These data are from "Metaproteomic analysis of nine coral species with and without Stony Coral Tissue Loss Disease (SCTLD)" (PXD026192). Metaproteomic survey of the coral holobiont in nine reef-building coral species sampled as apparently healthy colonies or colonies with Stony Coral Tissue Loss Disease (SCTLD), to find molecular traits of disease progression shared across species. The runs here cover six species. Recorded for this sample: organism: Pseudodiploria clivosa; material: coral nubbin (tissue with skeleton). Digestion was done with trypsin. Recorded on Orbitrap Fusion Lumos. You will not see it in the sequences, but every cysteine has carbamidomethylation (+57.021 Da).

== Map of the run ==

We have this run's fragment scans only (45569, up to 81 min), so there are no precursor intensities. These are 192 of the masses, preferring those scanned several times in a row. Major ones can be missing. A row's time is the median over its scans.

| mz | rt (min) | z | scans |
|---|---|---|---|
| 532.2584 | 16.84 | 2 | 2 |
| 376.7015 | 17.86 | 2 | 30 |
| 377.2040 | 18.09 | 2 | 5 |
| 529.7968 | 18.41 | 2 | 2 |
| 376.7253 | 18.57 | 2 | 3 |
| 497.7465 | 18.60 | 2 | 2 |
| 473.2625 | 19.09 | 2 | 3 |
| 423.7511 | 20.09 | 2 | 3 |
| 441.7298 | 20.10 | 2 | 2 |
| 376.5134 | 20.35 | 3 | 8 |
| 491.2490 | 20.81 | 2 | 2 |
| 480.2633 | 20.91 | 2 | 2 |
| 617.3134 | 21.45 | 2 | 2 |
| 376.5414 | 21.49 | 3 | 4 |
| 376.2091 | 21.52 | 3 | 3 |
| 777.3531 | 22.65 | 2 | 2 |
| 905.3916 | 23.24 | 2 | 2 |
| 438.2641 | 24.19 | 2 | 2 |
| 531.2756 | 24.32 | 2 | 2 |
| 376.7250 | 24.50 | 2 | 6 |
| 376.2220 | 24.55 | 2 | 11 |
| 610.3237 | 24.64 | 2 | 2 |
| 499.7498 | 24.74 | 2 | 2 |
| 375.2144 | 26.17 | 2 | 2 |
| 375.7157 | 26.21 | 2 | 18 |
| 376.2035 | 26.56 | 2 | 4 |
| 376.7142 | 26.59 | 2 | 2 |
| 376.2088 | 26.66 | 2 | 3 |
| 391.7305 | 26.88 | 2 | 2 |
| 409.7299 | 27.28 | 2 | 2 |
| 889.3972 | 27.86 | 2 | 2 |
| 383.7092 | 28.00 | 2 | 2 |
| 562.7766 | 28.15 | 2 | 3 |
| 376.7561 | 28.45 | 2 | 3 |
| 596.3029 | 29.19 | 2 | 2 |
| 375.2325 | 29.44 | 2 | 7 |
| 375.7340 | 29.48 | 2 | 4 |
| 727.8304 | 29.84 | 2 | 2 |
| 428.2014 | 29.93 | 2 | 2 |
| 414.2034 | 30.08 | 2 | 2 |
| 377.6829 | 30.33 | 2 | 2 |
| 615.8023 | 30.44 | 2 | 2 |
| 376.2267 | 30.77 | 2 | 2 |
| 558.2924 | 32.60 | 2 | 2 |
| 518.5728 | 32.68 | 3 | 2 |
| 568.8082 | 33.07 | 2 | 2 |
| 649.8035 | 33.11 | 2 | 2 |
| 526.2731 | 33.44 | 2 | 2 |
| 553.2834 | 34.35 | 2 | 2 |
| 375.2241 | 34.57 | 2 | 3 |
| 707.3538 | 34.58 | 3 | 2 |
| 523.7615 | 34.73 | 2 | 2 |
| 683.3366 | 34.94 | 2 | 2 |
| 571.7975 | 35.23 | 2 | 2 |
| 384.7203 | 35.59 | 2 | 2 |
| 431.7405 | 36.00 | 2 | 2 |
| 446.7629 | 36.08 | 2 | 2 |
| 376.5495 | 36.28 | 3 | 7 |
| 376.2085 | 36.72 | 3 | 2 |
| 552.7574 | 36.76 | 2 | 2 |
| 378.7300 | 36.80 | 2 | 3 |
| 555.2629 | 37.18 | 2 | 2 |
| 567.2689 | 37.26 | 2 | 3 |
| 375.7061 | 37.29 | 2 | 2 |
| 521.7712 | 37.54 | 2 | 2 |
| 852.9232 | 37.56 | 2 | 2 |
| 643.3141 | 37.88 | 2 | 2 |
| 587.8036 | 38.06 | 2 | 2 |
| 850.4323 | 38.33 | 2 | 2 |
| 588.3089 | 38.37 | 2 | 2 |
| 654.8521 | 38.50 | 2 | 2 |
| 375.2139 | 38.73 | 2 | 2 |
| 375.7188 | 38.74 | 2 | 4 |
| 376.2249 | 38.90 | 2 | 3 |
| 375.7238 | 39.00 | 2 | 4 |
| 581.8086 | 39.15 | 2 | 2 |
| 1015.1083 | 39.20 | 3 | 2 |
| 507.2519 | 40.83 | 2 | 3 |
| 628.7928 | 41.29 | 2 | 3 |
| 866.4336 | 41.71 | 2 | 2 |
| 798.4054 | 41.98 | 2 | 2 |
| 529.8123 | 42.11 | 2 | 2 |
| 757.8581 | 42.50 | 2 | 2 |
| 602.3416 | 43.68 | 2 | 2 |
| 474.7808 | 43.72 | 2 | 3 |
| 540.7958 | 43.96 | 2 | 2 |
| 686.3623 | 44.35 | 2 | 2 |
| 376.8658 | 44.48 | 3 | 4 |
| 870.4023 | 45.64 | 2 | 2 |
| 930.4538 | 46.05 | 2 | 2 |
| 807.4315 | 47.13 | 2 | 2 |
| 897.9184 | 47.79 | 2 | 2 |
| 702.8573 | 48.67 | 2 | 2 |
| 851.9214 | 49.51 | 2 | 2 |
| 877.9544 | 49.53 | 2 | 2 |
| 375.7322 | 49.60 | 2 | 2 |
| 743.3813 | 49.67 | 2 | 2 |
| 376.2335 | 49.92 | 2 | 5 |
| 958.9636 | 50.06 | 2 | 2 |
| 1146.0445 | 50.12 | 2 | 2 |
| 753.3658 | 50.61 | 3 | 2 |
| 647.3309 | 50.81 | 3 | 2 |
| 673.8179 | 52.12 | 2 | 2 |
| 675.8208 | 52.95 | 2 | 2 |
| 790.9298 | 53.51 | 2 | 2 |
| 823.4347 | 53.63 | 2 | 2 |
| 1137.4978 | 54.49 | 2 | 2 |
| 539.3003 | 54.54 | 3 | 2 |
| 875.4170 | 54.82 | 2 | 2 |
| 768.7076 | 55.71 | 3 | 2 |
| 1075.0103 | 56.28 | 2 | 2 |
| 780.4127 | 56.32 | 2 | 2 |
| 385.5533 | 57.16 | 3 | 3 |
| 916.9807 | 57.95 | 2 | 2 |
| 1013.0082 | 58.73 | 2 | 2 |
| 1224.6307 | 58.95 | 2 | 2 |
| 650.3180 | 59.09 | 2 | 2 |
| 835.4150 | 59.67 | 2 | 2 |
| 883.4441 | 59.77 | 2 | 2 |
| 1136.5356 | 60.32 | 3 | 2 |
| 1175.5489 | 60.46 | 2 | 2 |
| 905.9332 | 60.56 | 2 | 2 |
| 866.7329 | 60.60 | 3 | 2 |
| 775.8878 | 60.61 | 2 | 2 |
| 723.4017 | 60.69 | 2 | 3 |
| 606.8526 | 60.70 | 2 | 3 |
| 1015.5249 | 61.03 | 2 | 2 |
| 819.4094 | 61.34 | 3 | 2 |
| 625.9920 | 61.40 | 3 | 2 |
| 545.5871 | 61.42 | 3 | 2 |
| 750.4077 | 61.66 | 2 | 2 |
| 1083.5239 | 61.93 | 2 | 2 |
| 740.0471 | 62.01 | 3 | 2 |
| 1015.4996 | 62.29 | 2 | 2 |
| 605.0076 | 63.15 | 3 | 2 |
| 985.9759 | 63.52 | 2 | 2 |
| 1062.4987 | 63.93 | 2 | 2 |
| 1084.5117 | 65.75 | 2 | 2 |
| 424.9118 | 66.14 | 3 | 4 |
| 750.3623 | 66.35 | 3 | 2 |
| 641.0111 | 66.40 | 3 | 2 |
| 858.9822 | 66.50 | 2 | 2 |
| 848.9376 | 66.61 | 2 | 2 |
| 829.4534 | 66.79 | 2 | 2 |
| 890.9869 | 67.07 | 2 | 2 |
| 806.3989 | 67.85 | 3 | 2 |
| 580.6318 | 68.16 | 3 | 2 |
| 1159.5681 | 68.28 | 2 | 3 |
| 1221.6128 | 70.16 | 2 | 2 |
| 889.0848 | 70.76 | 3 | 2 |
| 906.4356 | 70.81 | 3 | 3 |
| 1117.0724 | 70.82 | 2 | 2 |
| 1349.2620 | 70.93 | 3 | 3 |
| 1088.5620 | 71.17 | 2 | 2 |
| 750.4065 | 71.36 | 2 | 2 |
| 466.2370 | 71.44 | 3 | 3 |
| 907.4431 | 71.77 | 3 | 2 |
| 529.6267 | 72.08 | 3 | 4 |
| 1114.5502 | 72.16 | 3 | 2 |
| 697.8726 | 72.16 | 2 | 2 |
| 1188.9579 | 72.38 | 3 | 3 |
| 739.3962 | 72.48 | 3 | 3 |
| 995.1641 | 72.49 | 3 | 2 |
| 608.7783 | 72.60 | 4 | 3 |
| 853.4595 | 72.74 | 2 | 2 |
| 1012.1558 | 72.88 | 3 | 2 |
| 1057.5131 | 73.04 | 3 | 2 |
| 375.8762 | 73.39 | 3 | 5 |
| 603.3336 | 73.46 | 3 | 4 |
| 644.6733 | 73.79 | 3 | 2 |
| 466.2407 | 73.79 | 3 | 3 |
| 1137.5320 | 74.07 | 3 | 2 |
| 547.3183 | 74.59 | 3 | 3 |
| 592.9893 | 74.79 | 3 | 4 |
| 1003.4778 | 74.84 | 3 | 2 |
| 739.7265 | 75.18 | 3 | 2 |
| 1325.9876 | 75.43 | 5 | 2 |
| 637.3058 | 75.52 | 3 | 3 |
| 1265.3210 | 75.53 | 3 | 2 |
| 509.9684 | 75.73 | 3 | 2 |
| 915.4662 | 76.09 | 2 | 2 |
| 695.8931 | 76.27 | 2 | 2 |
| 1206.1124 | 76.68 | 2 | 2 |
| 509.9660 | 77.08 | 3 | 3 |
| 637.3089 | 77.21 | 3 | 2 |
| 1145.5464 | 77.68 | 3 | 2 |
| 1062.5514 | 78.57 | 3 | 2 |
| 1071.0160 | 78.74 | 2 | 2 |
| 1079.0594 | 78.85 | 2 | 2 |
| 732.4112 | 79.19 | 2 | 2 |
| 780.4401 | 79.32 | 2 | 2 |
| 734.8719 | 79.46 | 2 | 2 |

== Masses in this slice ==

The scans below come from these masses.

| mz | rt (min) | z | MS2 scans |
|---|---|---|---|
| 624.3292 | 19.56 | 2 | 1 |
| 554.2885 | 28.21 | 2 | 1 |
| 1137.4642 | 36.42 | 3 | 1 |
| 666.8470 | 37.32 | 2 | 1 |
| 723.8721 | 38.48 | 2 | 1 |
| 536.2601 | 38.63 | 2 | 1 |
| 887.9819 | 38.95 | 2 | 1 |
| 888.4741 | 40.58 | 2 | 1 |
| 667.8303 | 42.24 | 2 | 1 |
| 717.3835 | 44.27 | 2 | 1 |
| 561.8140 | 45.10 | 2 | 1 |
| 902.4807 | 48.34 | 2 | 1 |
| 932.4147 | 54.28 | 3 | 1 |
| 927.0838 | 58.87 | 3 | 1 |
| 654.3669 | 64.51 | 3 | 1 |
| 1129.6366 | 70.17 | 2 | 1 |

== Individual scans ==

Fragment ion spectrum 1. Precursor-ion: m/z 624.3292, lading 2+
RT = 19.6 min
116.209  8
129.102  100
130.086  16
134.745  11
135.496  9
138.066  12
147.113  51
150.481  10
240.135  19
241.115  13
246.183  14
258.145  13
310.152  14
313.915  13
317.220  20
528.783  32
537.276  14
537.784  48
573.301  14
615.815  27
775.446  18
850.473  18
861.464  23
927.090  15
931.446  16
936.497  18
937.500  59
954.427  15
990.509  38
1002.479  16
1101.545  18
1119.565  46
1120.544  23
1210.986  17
Peak annotations: 129.102: y1-H2O | 130.086: y1-NH3 | 147.113: y1 | 240.135: b2-H2O | 241.115: b2-NH3 | 246.183: y2 | 258.145: b2 | 317.220: y3 | 615.815: parent-NH3²⁺ | 861.464: y9 | 931.446: b9 | 990.509: y10 | 1002.479: b10 | 1101.545: b11 | 1119.565: y11
Leading candidate: KEESGATVEAVK - high

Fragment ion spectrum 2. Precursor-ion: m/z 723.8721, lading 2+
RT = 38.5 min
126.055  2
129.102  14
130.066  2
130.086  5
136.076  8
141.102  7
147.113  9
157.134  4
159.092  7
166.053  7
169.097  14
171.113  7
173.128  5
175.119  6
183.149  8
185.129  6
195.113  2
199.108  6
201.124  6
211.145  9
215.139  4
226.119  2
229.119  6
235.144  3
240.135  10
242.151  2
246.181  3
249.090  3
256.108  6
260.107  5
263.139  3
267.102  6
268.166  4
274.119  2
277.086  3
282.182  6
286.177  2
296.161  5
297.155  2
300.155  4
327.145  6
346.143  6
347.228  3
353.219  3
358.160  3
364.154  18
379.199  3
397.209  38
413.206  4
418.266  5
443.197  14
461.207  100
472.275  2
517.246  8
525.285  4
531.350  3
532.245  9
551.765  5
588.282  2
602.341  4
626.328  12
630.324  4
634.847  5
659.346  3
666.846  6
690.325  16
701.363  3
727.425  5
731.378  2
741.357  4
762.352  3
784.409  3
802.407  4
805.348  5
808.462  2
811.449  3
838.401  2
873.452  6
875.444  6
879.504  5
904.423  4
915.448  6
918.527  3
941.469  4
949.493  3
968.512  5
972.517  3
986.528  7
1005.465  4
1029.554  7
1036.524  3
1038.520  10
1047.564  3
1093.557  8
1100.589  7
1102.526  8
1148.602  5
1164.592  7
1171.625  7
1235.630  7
Peak annotations: 166.053: y1 | 249.090: y2-H2O | 260.107: b2 | 267.102: y2 | 268.166: int ITA-H2O | 282.182: int LAP | 286.177: int ITA | 296.161: int PPT | 300.155: y3-CH4SO | 346.143: y3-H2O | 353.219: int ALAP | 364.154: y3 | 397.209: y4-CH4SO | 443.197: y4-H2O | 461.207: y4 | 472.275: int KEIT | 517.246: b4 | 532.245: y5 | 630.324: b5 | 731.378: b6 | 784.409: b7-H2O | 802.407: b7 | 986.528: b9
Leading candidate: MQKEITALAPPTM[Oxidation] - high

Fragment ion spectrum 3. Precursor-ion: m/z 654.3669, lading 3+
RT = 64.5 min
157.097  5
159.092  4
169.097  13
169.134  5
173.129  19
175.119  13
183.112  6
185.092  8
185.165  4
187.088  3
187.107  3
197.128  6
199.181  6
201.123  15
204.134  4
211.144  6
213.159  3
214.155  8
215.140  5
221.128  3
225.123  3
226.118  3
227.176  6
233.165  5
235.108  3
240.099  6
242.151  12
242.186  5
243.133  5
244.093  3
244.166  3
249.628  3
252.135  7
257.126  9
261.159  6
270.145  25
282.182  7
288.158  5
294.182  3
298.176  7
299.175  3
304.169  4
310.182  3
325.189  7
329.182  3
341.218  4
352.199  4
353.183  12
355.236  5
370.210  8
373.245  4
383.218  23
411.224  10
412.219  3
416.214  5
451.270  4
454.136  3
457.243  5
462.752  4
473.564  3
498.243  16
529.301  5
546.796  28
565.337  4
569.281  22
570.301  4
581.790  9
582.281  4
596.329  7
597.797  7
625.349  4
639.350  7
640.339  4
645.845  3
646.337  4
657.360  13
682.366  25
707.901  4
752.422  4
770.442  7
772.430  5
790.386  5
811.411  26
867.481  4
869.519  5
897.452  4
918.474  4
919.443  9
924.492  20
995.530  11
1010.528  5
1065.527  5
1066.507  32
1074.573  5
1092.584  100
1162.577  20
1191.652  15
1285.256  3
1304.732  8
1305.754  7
Peak annotations: 169.097: int PA | 169.134: int VP-CO | 173.129: a2 | 175.119: y1 | 183.112: b2-H2O | 185.165: int IV-CO | 197.128: int VP | 201.123: b2 | 213.159: int IV | 214.155: int IQ-CO | 215.140: int LE-CO | 225.123: int LE-H2O | 242.151: int IQ | 243.133: int LE | 249.628: y4²⁺ | 257.126: int QQ | 270.145: b3-H2O | 282.182: int PAL | 288.158: b3 | 329.182: int SIQ | 341.218: int QIV | 370.210: int IQQ | 383.218: y3 | 411.224: int PALE | 416.214: int SSIQ | 457.243: int SIQQ | 462.752: y8²⁺ | 498.243: y4 | 529.301: b5 | 546.796: y10²⁺ | 569.281: y5 | 596.329: y11²⁺ | 639.350: b6-H2O | 640.339: b6-NH3 | 657.360: b6 | 682.366: y6 | 707.901: y13-H2O²⁺ | 770.442: b7 | 811.411: y7 | 869.519: b8 | 924.492: y8 | 995.530: y9 | 1074.573: y10-H2O | 1092.584: y10 | 1191.652: y11 | 1304.732: y12
Leading candidate: ISSIQQIVPALELAN[Deamidated]AHR - high

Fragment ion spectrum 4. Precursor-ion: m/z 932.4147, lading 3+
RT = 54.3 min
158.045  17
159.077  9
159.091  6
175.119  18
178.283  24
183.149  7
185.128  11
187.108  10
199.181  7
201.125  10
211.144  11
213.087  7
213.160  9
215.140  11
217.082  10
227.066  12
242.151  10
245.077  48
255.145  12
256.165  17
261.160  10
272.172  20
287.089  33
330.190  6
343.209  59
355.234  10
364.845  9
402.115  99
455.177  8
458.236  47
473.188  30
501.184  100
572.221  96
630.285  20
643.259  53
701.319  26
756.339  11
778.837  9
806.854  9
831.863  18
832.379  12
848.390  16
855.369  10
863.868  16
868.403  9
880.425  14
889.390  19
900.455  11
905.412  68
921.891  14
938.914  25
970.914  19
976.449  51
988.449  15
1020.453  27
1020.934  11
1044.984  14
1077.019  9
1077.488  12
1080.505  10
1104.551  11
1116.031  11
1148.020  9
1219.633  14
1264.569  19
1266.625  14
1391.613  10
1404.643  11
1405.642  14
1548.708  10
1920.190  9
Peak annotations: 175.119: y1 | 185.128: int AL | 213.160: int LV | 242.151: int VAA | 255.145: y2-NH3 | 256.165: int AAL | 272.172: y2 | 287.089: b2 | 343.209: y3 | 355.234: int VAAL | 402.115: b3 | 458.236: y4 | 473.188: a4 | 501.184: b4 | 572.221: b5 | 630.285: y6 | 643.259: b6 | 701.319: y7 | 756.339: b7 | 806.854: y16²⁺ | 831.863: y17-CH4SO²⁺ | 848.390: y8 | 863.868: y17²⁺ | 905.412: y9 | 938.914: y19-CH4SO²⁺ | 970.914: y19²⁺ | 976.449: y10 | 988.449: y20-CH4SO²⁺ | 1020.453: y20²⁺ | 1104.551: y11 | 1116.031: y23-CH4SO²⁺ | 1148.020: y23²⁺ | 1264.569: y12 | 1404.643: y14-CH4SO | 1405.642: y14-CH4SO+i
Leading candidate: [Acetyl]-EDDVAALVVDNGSGM[Oxidation]CKAGFAGDDAPR - fairly high

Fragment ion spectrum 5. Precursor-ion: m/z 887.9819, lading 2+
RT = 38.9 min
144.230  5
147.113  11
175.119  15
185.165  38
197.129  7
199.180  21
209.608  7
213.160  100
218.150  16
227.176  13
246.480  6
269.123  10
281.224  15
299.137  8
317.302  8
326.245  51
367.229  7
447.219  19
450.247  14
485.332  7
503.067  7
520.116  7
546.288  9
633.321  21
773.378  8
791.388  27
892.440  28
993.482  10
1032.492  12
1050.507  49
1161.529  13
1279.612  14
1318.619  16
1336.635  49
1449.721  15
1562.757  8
Peak annotations: 147.113: y1 | 185.165: a2 | 199.180: int LI-CO | 213.160: b2 | 218.150: y2 | 227.176: int LI | 326.245: b3 | 447.219: y4 | 546.288: y5 | 633.321: y6 | 773.378: y8-H2O | 791.388: y8 | 892.440: y9 | 993.482: y10 | 1032.492: y11-H2O | 1050.507: y11 | 1161.529: y12-NH3 | 1279.612: y13 | 1318.619: y14-H2O | 1336.635: y14 | 1449.721: y15
Leading candidate: IVLIGTQGTTGTSVNDAK - high

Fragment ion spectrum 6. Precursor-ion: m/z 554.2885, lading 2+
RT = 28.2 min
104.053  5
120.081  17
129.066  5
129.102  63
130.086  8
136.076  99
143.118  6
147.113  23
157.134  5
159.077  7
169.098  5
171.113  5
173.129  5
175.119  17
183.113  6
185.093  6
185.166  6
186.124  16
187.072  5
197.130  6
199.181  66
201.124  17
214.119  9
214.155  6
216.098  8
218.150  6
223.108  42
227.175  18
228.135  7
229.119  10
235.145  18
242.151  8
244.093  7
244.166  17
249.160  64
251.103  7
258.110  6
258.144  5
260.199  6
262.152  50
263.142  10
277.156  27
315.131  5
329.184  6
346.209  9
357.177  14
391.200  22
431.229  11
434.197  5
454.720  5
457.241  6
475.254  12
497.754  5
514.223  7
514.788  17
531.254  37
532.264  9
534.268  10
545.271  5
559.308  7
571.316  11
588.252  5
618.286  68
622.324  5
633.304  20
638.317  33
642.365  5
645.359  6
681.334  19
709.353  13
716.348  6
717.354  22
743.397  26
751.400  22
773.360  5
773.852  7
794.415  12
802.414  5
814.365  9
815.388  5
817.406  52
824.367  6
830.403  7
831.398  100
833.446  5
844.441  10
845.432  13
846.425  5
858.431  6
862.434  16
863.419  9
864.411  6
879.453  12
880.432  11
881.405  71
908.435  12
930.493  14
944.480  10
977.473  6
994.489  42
Peak annotations: 129.102: y1-H2O | 130.086: y1-NH3 | 136.076: Imm-Y | 147.113: y1 | 201.124: a2 | 218.150: y2 | 229.119: b2 | 329.184: a3 | 346.209: y3 | 357.177: b3 | 431.229: y7-H2O²⁺ | 457.241: y4-H2O | 475.254: y4 | 497.754: y8²⁺ | 638.317: y5 | 751.400: y6 | 862.434: y7-NH3 | 879.453: y7 | 977.473: y8-NH3 | 994.489: y8
Leading candidate: IN[Deamidated]QLYEQAK - high

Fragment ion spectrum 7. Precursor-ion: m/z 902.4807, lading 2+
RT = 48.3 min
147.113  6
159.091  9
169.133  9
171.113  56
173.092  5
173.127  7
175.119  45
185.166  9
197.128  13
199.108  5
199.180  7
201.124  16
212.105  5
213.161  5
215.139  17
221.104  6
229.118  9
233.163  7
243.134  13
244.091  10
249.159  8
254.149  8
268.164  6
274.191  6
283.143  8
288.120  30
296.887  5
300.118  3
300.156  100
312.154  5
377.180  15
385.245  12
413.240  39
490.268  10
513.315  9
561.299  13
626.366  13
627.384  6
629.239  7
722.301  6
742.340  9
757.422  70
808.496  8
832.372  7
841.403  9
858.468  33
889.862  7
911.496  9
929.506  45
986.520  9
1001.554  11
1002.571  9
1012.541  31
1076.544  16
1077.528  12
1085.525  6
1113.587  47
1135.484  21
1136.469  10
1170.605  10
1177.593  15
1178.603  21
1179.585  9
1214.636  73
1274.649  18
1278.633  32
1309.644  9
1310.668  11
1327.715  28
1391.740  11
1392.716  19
Peak annotations: 171.113: b2 | 175.119: y1 | 268.164: int PVA | 300.156: b3 | 377.180: y3 | 385.245: a4 | 413.240: b4 | 490.268: y4 | 561.299: y5 | 757.422: y7 | 858.468: y8 | 1076.544: y10 | 1177.593: y11 | 1178.603: y11+i | 1278.633: y12 | 1391.740: y13
Leading candidate: AVEILTTMSTPVALSDR - high

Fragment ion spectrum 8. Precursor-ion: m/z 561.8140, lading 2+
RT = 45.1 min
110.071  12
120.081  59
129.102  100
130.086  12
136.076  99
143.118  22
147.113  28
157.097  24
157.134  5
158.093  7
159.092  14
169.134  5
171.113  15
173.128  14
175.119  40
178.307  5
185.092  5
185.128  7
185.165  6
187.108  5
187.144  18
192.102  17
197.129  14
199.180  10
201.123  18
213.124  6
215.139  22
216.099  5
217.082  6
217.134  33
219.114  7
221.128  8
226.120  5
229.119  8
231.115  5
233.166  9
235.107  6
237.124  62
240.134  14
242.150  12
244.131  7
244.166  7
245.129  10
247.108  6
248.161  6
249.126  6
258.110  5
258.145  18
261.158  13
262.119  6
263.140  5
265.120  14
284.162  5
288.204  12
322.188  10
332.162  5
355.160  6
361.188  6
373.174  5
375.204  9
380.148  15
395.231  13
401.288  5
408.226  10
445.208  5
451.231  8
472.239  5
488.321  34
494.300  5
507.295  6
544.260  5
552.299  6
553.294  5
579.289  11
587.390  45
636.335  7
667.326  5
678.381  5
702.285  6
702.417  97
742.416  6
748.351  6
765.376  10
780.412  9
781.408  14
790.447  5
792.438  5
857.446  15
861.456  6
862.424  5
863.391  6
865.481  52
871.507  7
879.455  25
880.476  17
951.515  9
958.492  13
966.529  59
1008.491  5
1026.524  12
Peak annotations: 129.102: a2 | 136.076: Imm-Y | 157.097: b2 | 158.093: y1-NH3 | 173.128: int VT-CO | 175.119: y1 | 187.108: int VS | 201.123: int VT | 237.124: int TY-CO | 240.134: b3-H2O | 247.108: int TY-H2O | 258.145: b3 | 265.120: int TY | 288.204: y2 | 380.148: int TYN[Deamidated] | 401.288: y3 | 488.321: y4 | 587.390: y5 | 702.417: y6 | 865.481: y7 | 966.529: y8
Leading candidate: GVTYN[Deamidated]VSLLR - high

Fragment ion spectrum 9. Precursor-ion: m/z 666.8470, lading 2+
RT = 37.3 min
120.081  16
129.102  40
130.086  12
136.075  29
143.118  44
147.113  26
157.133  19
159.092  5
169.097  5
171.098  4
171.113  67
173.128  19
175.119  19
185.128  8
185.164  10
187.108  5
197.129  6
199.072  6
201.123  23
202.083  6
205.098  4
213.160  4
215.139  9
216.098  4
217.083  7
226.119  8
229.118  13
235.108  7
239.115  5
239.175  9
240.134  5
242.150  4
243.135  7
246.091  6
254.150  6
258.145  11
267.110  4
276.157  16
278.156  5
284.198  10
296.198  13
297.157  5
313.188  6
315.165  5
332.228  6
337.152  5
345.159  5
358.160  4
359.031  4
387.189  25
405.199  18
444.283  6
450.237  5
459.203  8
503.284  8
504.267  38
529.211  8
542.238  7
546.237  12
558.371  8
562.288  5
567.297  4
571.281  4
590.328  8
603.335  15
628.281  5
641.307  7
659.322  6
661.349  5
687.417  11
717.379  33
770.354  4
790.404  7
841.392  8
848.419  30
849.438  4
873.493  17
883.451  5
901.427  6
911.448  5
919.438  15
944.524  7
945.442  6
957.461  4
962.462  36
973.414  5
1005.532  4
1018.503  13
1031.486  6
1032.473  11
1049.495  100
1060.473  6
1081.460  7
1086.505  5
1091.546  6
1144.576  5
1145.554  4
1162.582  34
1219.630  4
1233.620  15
Peak annotations: 129.102: y1-H2O | 130.086: y1-NH3 | 143.118: a2 | 147.113: y1 | 157.133: int AL-CO | 171.113: b2 | 173.128: int LS-CO | 185.128: int AL | 201.123: int LS | 202.083: int SN | 229.118: int VE | 246.091: int NM | 258.145: y2-H2O | 276.157: y2 | 284.198: b3 | 297.157: int LSN-H2O | 313.188: int NVV | 315.165: int LSN | 345.159: int MNV | 358.160: int VEE | 387.189: y3-H2O | 405.199: y3 | 459.203: int NMNV | 504.267: y4 | 603.335: y5 | 717.379: y6 | 848.419: y7 | 945.442: y8-NH3 | 962.462: y8 | 1031.486: y9-H2O | 1032.473: y9-NH3 | 1049.495: y9 | 1144.576: y10-H2O | 1145.554: y10-NH3 | 1162.582: y10 | 1233.620: y11
Leading candidate: VALSNMNVVEEK - high

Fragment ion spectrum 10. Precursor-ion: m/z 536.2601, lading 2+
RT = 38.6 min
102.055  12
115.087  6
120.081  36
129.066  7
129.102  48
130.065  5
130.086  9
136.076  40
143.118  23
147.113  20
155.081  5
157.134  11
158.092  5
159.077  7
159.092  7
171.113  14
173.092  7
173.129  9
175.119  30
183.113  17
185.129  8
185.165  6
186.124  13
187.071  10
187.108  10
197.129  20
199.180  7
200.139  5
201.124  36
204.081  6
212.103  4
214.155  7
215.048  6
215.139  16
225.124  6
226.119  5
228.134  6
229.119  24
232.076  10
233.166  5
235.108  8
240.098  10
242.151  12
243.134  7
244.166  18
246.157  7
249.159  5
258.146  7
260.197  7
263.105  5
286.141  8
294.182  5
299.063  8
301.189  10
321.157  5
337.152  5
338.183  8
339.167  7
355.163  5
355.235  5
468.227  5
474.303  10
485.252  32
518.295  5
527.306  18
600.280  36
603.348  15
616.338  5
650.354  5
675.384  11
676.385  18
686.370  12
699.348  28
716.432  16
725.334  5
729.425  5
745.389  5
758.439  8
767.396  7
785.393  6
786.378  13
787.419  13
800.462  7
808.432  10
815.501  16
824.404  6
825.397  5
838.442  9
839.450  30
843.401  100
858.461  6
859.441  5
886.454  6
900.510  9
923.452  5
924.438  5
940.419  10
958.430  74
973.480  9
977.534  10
Peak annotations: 120.081: Imm-F | 136.076: Imm-Y | 158.092: y1-NH3 | 175.119: y1 | 201.124: a2 | 229.119: b2 | 258.146: a3 | 286.141: b3 | 321.157: y2-NH3 | 338.183: y2 | 355.163: b4-H2O | 468.227: y3-NH3 | 485.252: y3 | 600.280: y4 | 699.348: y5 | 786.378: y6 | 825.397: y7-H2O | 843.401: y7 | 940.419: y8-H2O | 958.430: y8
Leading candidate: IDGSVDFYR - low; else LDGSVDFYR - low

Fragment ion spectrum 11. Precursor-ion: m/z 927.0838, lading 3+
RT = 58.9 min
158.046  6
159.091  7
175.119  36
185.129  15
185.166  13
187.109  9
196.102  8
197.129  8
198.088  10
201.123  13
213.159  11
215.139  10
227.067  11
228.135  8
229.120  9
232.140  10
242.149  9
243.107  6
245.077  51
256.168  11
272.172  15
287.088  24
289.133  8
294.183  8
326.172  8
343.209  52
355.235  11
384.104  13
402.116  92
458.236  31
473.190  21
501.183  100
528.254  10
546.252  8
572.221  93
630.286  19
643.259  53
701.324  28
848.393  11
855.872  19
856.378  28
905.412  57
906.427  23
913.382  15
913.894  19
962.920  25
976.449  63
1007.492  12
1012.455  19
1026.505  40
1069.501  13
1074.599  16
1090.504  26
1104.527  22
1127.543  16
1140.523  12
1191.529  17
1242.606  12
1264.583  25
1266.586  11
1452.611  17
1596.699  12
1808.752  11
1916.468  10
Compared with scan 4, the neutral mass is about 15.99 Da lighter. Recurring here: that scan's y3, y4, y6, y7, y8, y9, y10 and y12. Shifted by that mass, divided by the ion's charge: that scan's y17²⁺ to 855.872, y19²⁺ to 962.920, y20²⁺ to 1012.455.
Peak annotations: 175.119: y1 | 185.129: int AL | 185.166: int LV-CO | 213.159: int LV | 242.149: int VAA | 256.168: int AAL | 272.172: y2 | 287.088: b2 | 289.133: int CK | 343.209: y3 | 355.235: int VAAL | 384.104: b3-H2O | 402.116: b3 | 458.236: y4 | 473.190: a4 | 501.183: b4 | 572.221: b5 | 630.286: y6 | 643.259: b6 | 701.324: y7 | 848.393: y8 | 855.872: y17²⁺ | 856.378: y17²⁺+i | 905.412: y9 | 913.382: y18²⁺ | 962.920: y19²⁺ | 976.449: y10 | 1012.455: y20²⁺ | 1069.501: b10 | 1264.583: y12 | 1596.699: y16 | 1808.752: y18-NH3
Leading candidate: [Acetyl]-EDDVAALVVDNGSGMCKAGFAGDDAPR - fairly high

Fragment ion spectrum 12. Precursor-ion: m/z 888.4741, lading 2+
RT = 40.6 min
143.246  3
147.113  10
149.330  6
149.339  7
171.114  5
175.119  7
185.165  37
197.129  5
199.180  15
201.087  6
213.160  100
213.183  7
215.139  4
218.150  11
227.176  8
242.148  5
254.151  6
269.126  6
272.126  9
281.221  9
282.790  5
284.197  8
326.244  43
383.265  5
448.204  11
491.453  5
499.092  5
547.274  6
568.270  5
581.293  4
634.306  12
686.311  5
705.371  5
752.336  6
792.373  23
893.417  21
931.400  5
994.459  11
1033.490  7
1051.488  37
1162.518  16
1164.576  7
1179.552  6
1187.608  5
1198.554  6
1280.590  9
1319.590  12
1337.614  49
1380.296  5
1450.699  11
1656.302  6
Relative to scan 5, the neutral mass is about 0.98 Da heavier. Shared peaks include scan 5's b2, b3, y1 and y2. Shifted by that mass: scan 5's y4 to 448.204, y5 to 547.274, y6 to 634.306, y8 to 792.373, y9 to 893.417.
Peak annotations: 147.113: y1 | 171.114: int IG | 185.165: a2 | 199.180: int LI-CO | 213.160: b2 | 218.150: y2 | 227.176: int LI | 284.197: int LIG | 326.244: b3 | 383.265: int VLIG | 448.204: y4 | 547.274: y5 | 634.306: y6 | 792.373: y8 | 893.417: y9 | 994.459: y10 | 1033.490: y11-H2O | 1051.488: y11 | 1162.518: y12-NH3 | 1179.552: y12 | 1280.590: y13 | 1319.590: y14-H2O | 1337.614: y14 | 1450.699: y15
Leading candidate: IVLIGTQGTTGTSVN[Deamidated]DAK - fairly high

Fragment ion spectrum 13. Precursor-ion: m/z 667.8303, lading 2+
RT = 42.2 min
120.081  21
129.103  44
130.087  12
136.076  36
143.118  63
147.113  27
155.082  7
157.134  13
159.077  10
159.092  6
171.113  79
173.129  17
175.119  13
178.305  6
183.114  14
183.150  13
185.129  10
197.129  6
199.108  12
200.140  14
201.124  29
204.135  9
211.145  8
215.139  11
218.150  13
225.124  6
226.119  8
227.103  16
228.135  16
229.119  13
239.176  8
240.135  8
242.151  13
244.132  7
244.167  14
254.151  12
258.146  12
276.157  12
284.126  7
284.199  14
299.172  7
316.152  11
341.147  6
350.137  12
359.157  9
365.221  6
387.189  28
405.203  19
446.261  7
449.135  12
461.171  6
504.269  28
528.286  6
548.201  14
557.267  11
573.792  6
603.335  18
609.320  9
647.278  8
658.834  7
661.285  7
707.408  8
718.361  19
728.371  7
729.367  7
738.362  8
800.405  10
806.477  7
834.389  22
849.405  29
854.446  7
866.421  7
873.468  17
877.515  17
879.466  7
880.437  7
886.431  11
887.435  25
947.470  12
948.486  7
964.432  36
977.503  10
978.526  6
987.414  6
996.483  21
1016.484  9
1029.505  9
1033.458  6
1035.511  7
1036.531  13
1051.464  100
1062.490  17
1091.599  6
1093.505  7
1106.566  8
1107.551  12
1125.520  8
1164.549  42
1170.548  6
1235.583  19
Against scan 9, the neutral mass is about 1.97 Da heavier. The peaks in common include that scan's b2, b3, y1, y2, y3, y4 and y5. Moved by the same mass: that scan's y8 to 964.432, y9 to 1051.464, y10 to 1164.549, y11 to 1235.583.
Peak annotations: 129.103: y1-H2O | 130.087: y1-NH3 | 143.118: a2 | 147.113: y1 | 171.113: b2 | 258.146: y2-H2O | 276.157: y2 | 284.199: b3 | 316.152: int LSN[Deamidated] | 387.189: y3-H2O | 405.203: y3 | 449.135: int SN[Deamidated]MN[Deamidated] | 461.171: int N[Deamidated]MN[Deamidated]V | 504.269: y4 | 603.335: y5 | 718.361: y6 | 849.405: y7 | 964.432: y8 | 1033.458: y9-H2O | 1051.464: y9 | 1164.549: y10 | 1170.548: b11-H2O | 1235.583: y11
Leading candidate: VALSN[Deamidated]MN[Deamidated]VVEEK - high

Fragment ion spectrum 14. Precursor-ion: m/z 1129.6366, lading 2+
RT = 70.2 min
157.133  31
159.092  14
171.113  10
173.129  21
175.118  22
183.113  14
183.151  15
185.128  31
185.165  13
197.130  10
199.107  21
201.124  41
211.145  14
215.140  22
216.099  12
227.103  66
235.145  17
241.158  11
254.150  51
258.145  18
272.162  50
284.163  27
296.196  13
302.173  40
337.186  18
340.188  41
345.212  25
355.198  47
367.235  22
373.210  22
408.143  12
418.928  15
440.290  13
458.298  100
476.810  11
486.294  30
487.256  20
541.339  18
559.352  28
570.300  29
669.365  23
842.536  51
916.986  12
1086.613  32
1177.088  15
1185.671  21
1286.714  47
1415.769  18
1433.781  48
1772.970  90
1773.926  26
Peak annotations: 157.133: a2 | 171.113: int GL | 173.129: int IS-CO | 183.113: int IS-H2O | 185.128: b2 | 197.130: int LT-H2O | 199.107: int TP | 201.124: int IS | 215.140: int LT | 227.103: int PE | 254.150: b3-H2O | 272.162: b3 | 284.163: int SLT-H2O | 302.173: int SLT | 340.188: int PEI | 367.235: b4-H2O | 440.290: y4-H2O | 458.298: y4 | 486.294: b5 | 487.256: int PEIF | 541.339: y5-H2O | 559.352: y5 | 842.536: y8 | 1086.613: y10 | 1185.671: y11 | 1286.714: y12 | 1415.769: y13-H2O | 1433.781: y13 | 1772.970: y16
Leading candidate: AISLTPEIFTVEN[Deamidated]GLLTPTLK - high

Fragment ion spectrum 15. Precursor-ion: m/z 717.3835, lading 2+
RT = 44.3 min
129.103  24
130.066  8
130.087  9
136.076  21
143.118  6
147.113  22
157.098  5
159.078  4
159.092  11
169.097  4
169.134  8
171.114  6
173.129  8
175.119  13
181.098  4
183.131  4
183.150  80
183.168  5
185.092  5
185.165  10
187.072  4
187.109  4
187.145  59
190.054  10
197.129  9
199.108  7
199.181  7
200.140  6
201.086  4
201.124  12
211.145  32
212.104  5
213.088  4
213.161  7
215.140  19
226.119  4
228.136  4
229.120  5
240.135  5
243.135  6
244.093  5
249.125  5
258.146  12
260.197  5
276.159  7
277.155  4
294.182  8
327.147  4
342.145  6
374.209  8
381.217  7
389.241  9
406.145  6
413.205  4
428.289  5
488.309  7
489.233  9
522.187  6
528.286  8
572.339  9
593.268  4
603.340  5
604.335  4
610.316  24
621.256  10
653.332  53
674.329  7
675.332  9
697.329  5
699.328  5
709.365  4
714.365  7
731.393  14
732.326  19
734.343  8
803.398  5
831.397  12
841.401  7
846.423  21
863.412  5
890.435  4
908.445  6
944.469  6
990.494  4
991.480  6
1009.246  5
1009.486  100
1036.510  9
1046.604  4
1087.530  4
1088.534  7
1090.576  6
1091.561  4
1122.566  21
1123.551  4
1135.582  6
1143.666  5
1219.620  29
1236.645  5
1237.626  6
Peak annotations: 129.103: y1-H2O | 130.087: y1-NH3 | 136.076: Imm-Y | 147.113: y1 | 187.145: a2 | 197.129: b2-H2O | 215.140: b2 | 258.146: y2-H2O | 276.159: y2 | 294.182: b3-H2O | 374.209: int PIY | 389.241: y3 | 488.309: y4 | 489.233: int PIYN[Deamidated] | 522.187: int YN[Deamidated]QD | 603.340: y5 | 610.316: y10²⁺ | 714.365: y6-NH3 | 731.393: y6 | 732.326: int PIYN[Deamidated]QD | 846.423: y7 | 991.480: y8-H2O | 1009.486: y8 | 1122.566: y9 | 1219.620: y10
Leading candidate: TLPIYN[Deamidated]QDVIEK - high

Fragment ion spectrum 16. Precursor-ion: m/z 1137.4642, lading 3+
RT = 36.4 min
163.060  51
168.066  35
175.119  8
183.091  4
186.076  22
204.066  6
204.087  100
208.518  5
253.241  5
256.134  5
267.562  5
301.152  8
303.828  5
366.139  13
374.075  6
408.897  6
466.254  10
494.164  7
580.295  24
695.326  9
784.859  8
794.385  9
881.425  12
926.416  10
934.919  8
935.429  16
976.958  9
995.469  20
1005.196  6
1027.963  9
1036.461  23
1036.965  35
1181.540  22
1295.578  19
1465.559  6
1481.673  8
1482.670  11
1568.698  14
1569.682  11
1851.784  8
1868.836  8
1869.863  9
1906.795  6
Peak annotations: 168.066: HexNAc-2H2O oxonium | 175.119: y1 | 186.076: HexNAc-H2O oxonium | 204.087: HexNAc oxonium | 301.152: b3 | 366.139: HexHexNAc oxonium | 466.254: y4 | 580.295: y5 | 695.326: y6 | 784.859: y13²⁺ | 794.385: y7 | 881.425: y8 | 934.919: Y0²⁺ | 935.429: Y0²⁺+i | 995.469: y9 | 1036.461: Y1²⁺ | 1036.965: Y1²⁺+i | 1181.540: y10 | 1295.578: y11 | 1481.673: y12 | 1482.670: y12+i | 1568.698: y13 | 1868.836: Y0
Leading candidate: SN[Glycan:HexNAc2Hex7]VSWNWNSVDNGPHR selected as M+1 - fairly high

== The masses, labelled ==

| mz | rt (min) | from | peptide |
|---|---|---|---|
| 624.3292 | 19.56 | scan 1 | KEESGATVEAVK |
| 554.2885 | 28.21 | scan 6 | IN[Deamidated]QLYEQAK |
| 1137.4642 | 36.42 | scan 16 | SN[Glycan:HexNAc2Hex7]VSWNWNSVDNGPHR selected as M+1 |
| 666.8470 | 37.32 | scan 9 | VALSNMNVVEEK |
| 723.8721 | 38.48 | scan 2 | MQKEITALAPPTM[Oxidation] |
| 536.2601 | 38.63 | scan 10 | IDGSVDFYR (I or L uncertain) |
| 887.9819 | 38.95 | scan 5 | IVLIGTQGTTGTSVNDAK |
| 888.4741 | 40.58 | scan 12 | IVLIGTQGTTGTSVN[Deamidated]DAK |
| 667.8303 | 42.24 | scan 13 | VALSN[Deamidated]MN[Deamidated]VVEEK |
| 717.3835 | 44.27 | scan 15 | TLPIYN[Deamidated]QDVIEK |
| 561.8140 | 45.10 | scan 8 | GVTYN[Deamidated]VSLLR |
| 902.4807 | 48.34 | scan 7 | AVEILTTMSTPVALSDR |
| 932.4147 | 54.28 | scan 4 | [Acetyl]-EDDVAALVVDNGSGM[Oxidation]CKAGFAGDDAPR |
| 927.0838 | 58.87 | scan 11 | [Acetyl]-EDDVAALVVDNGSGMCKAGFAGDDAPR |
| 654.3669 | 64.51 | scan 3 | ISSIQQIVPALELAN[Deamidated]AHR |
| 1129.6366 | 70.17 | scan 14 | AISLTPEIFTVEN[Deamidated]GLLTPTLK |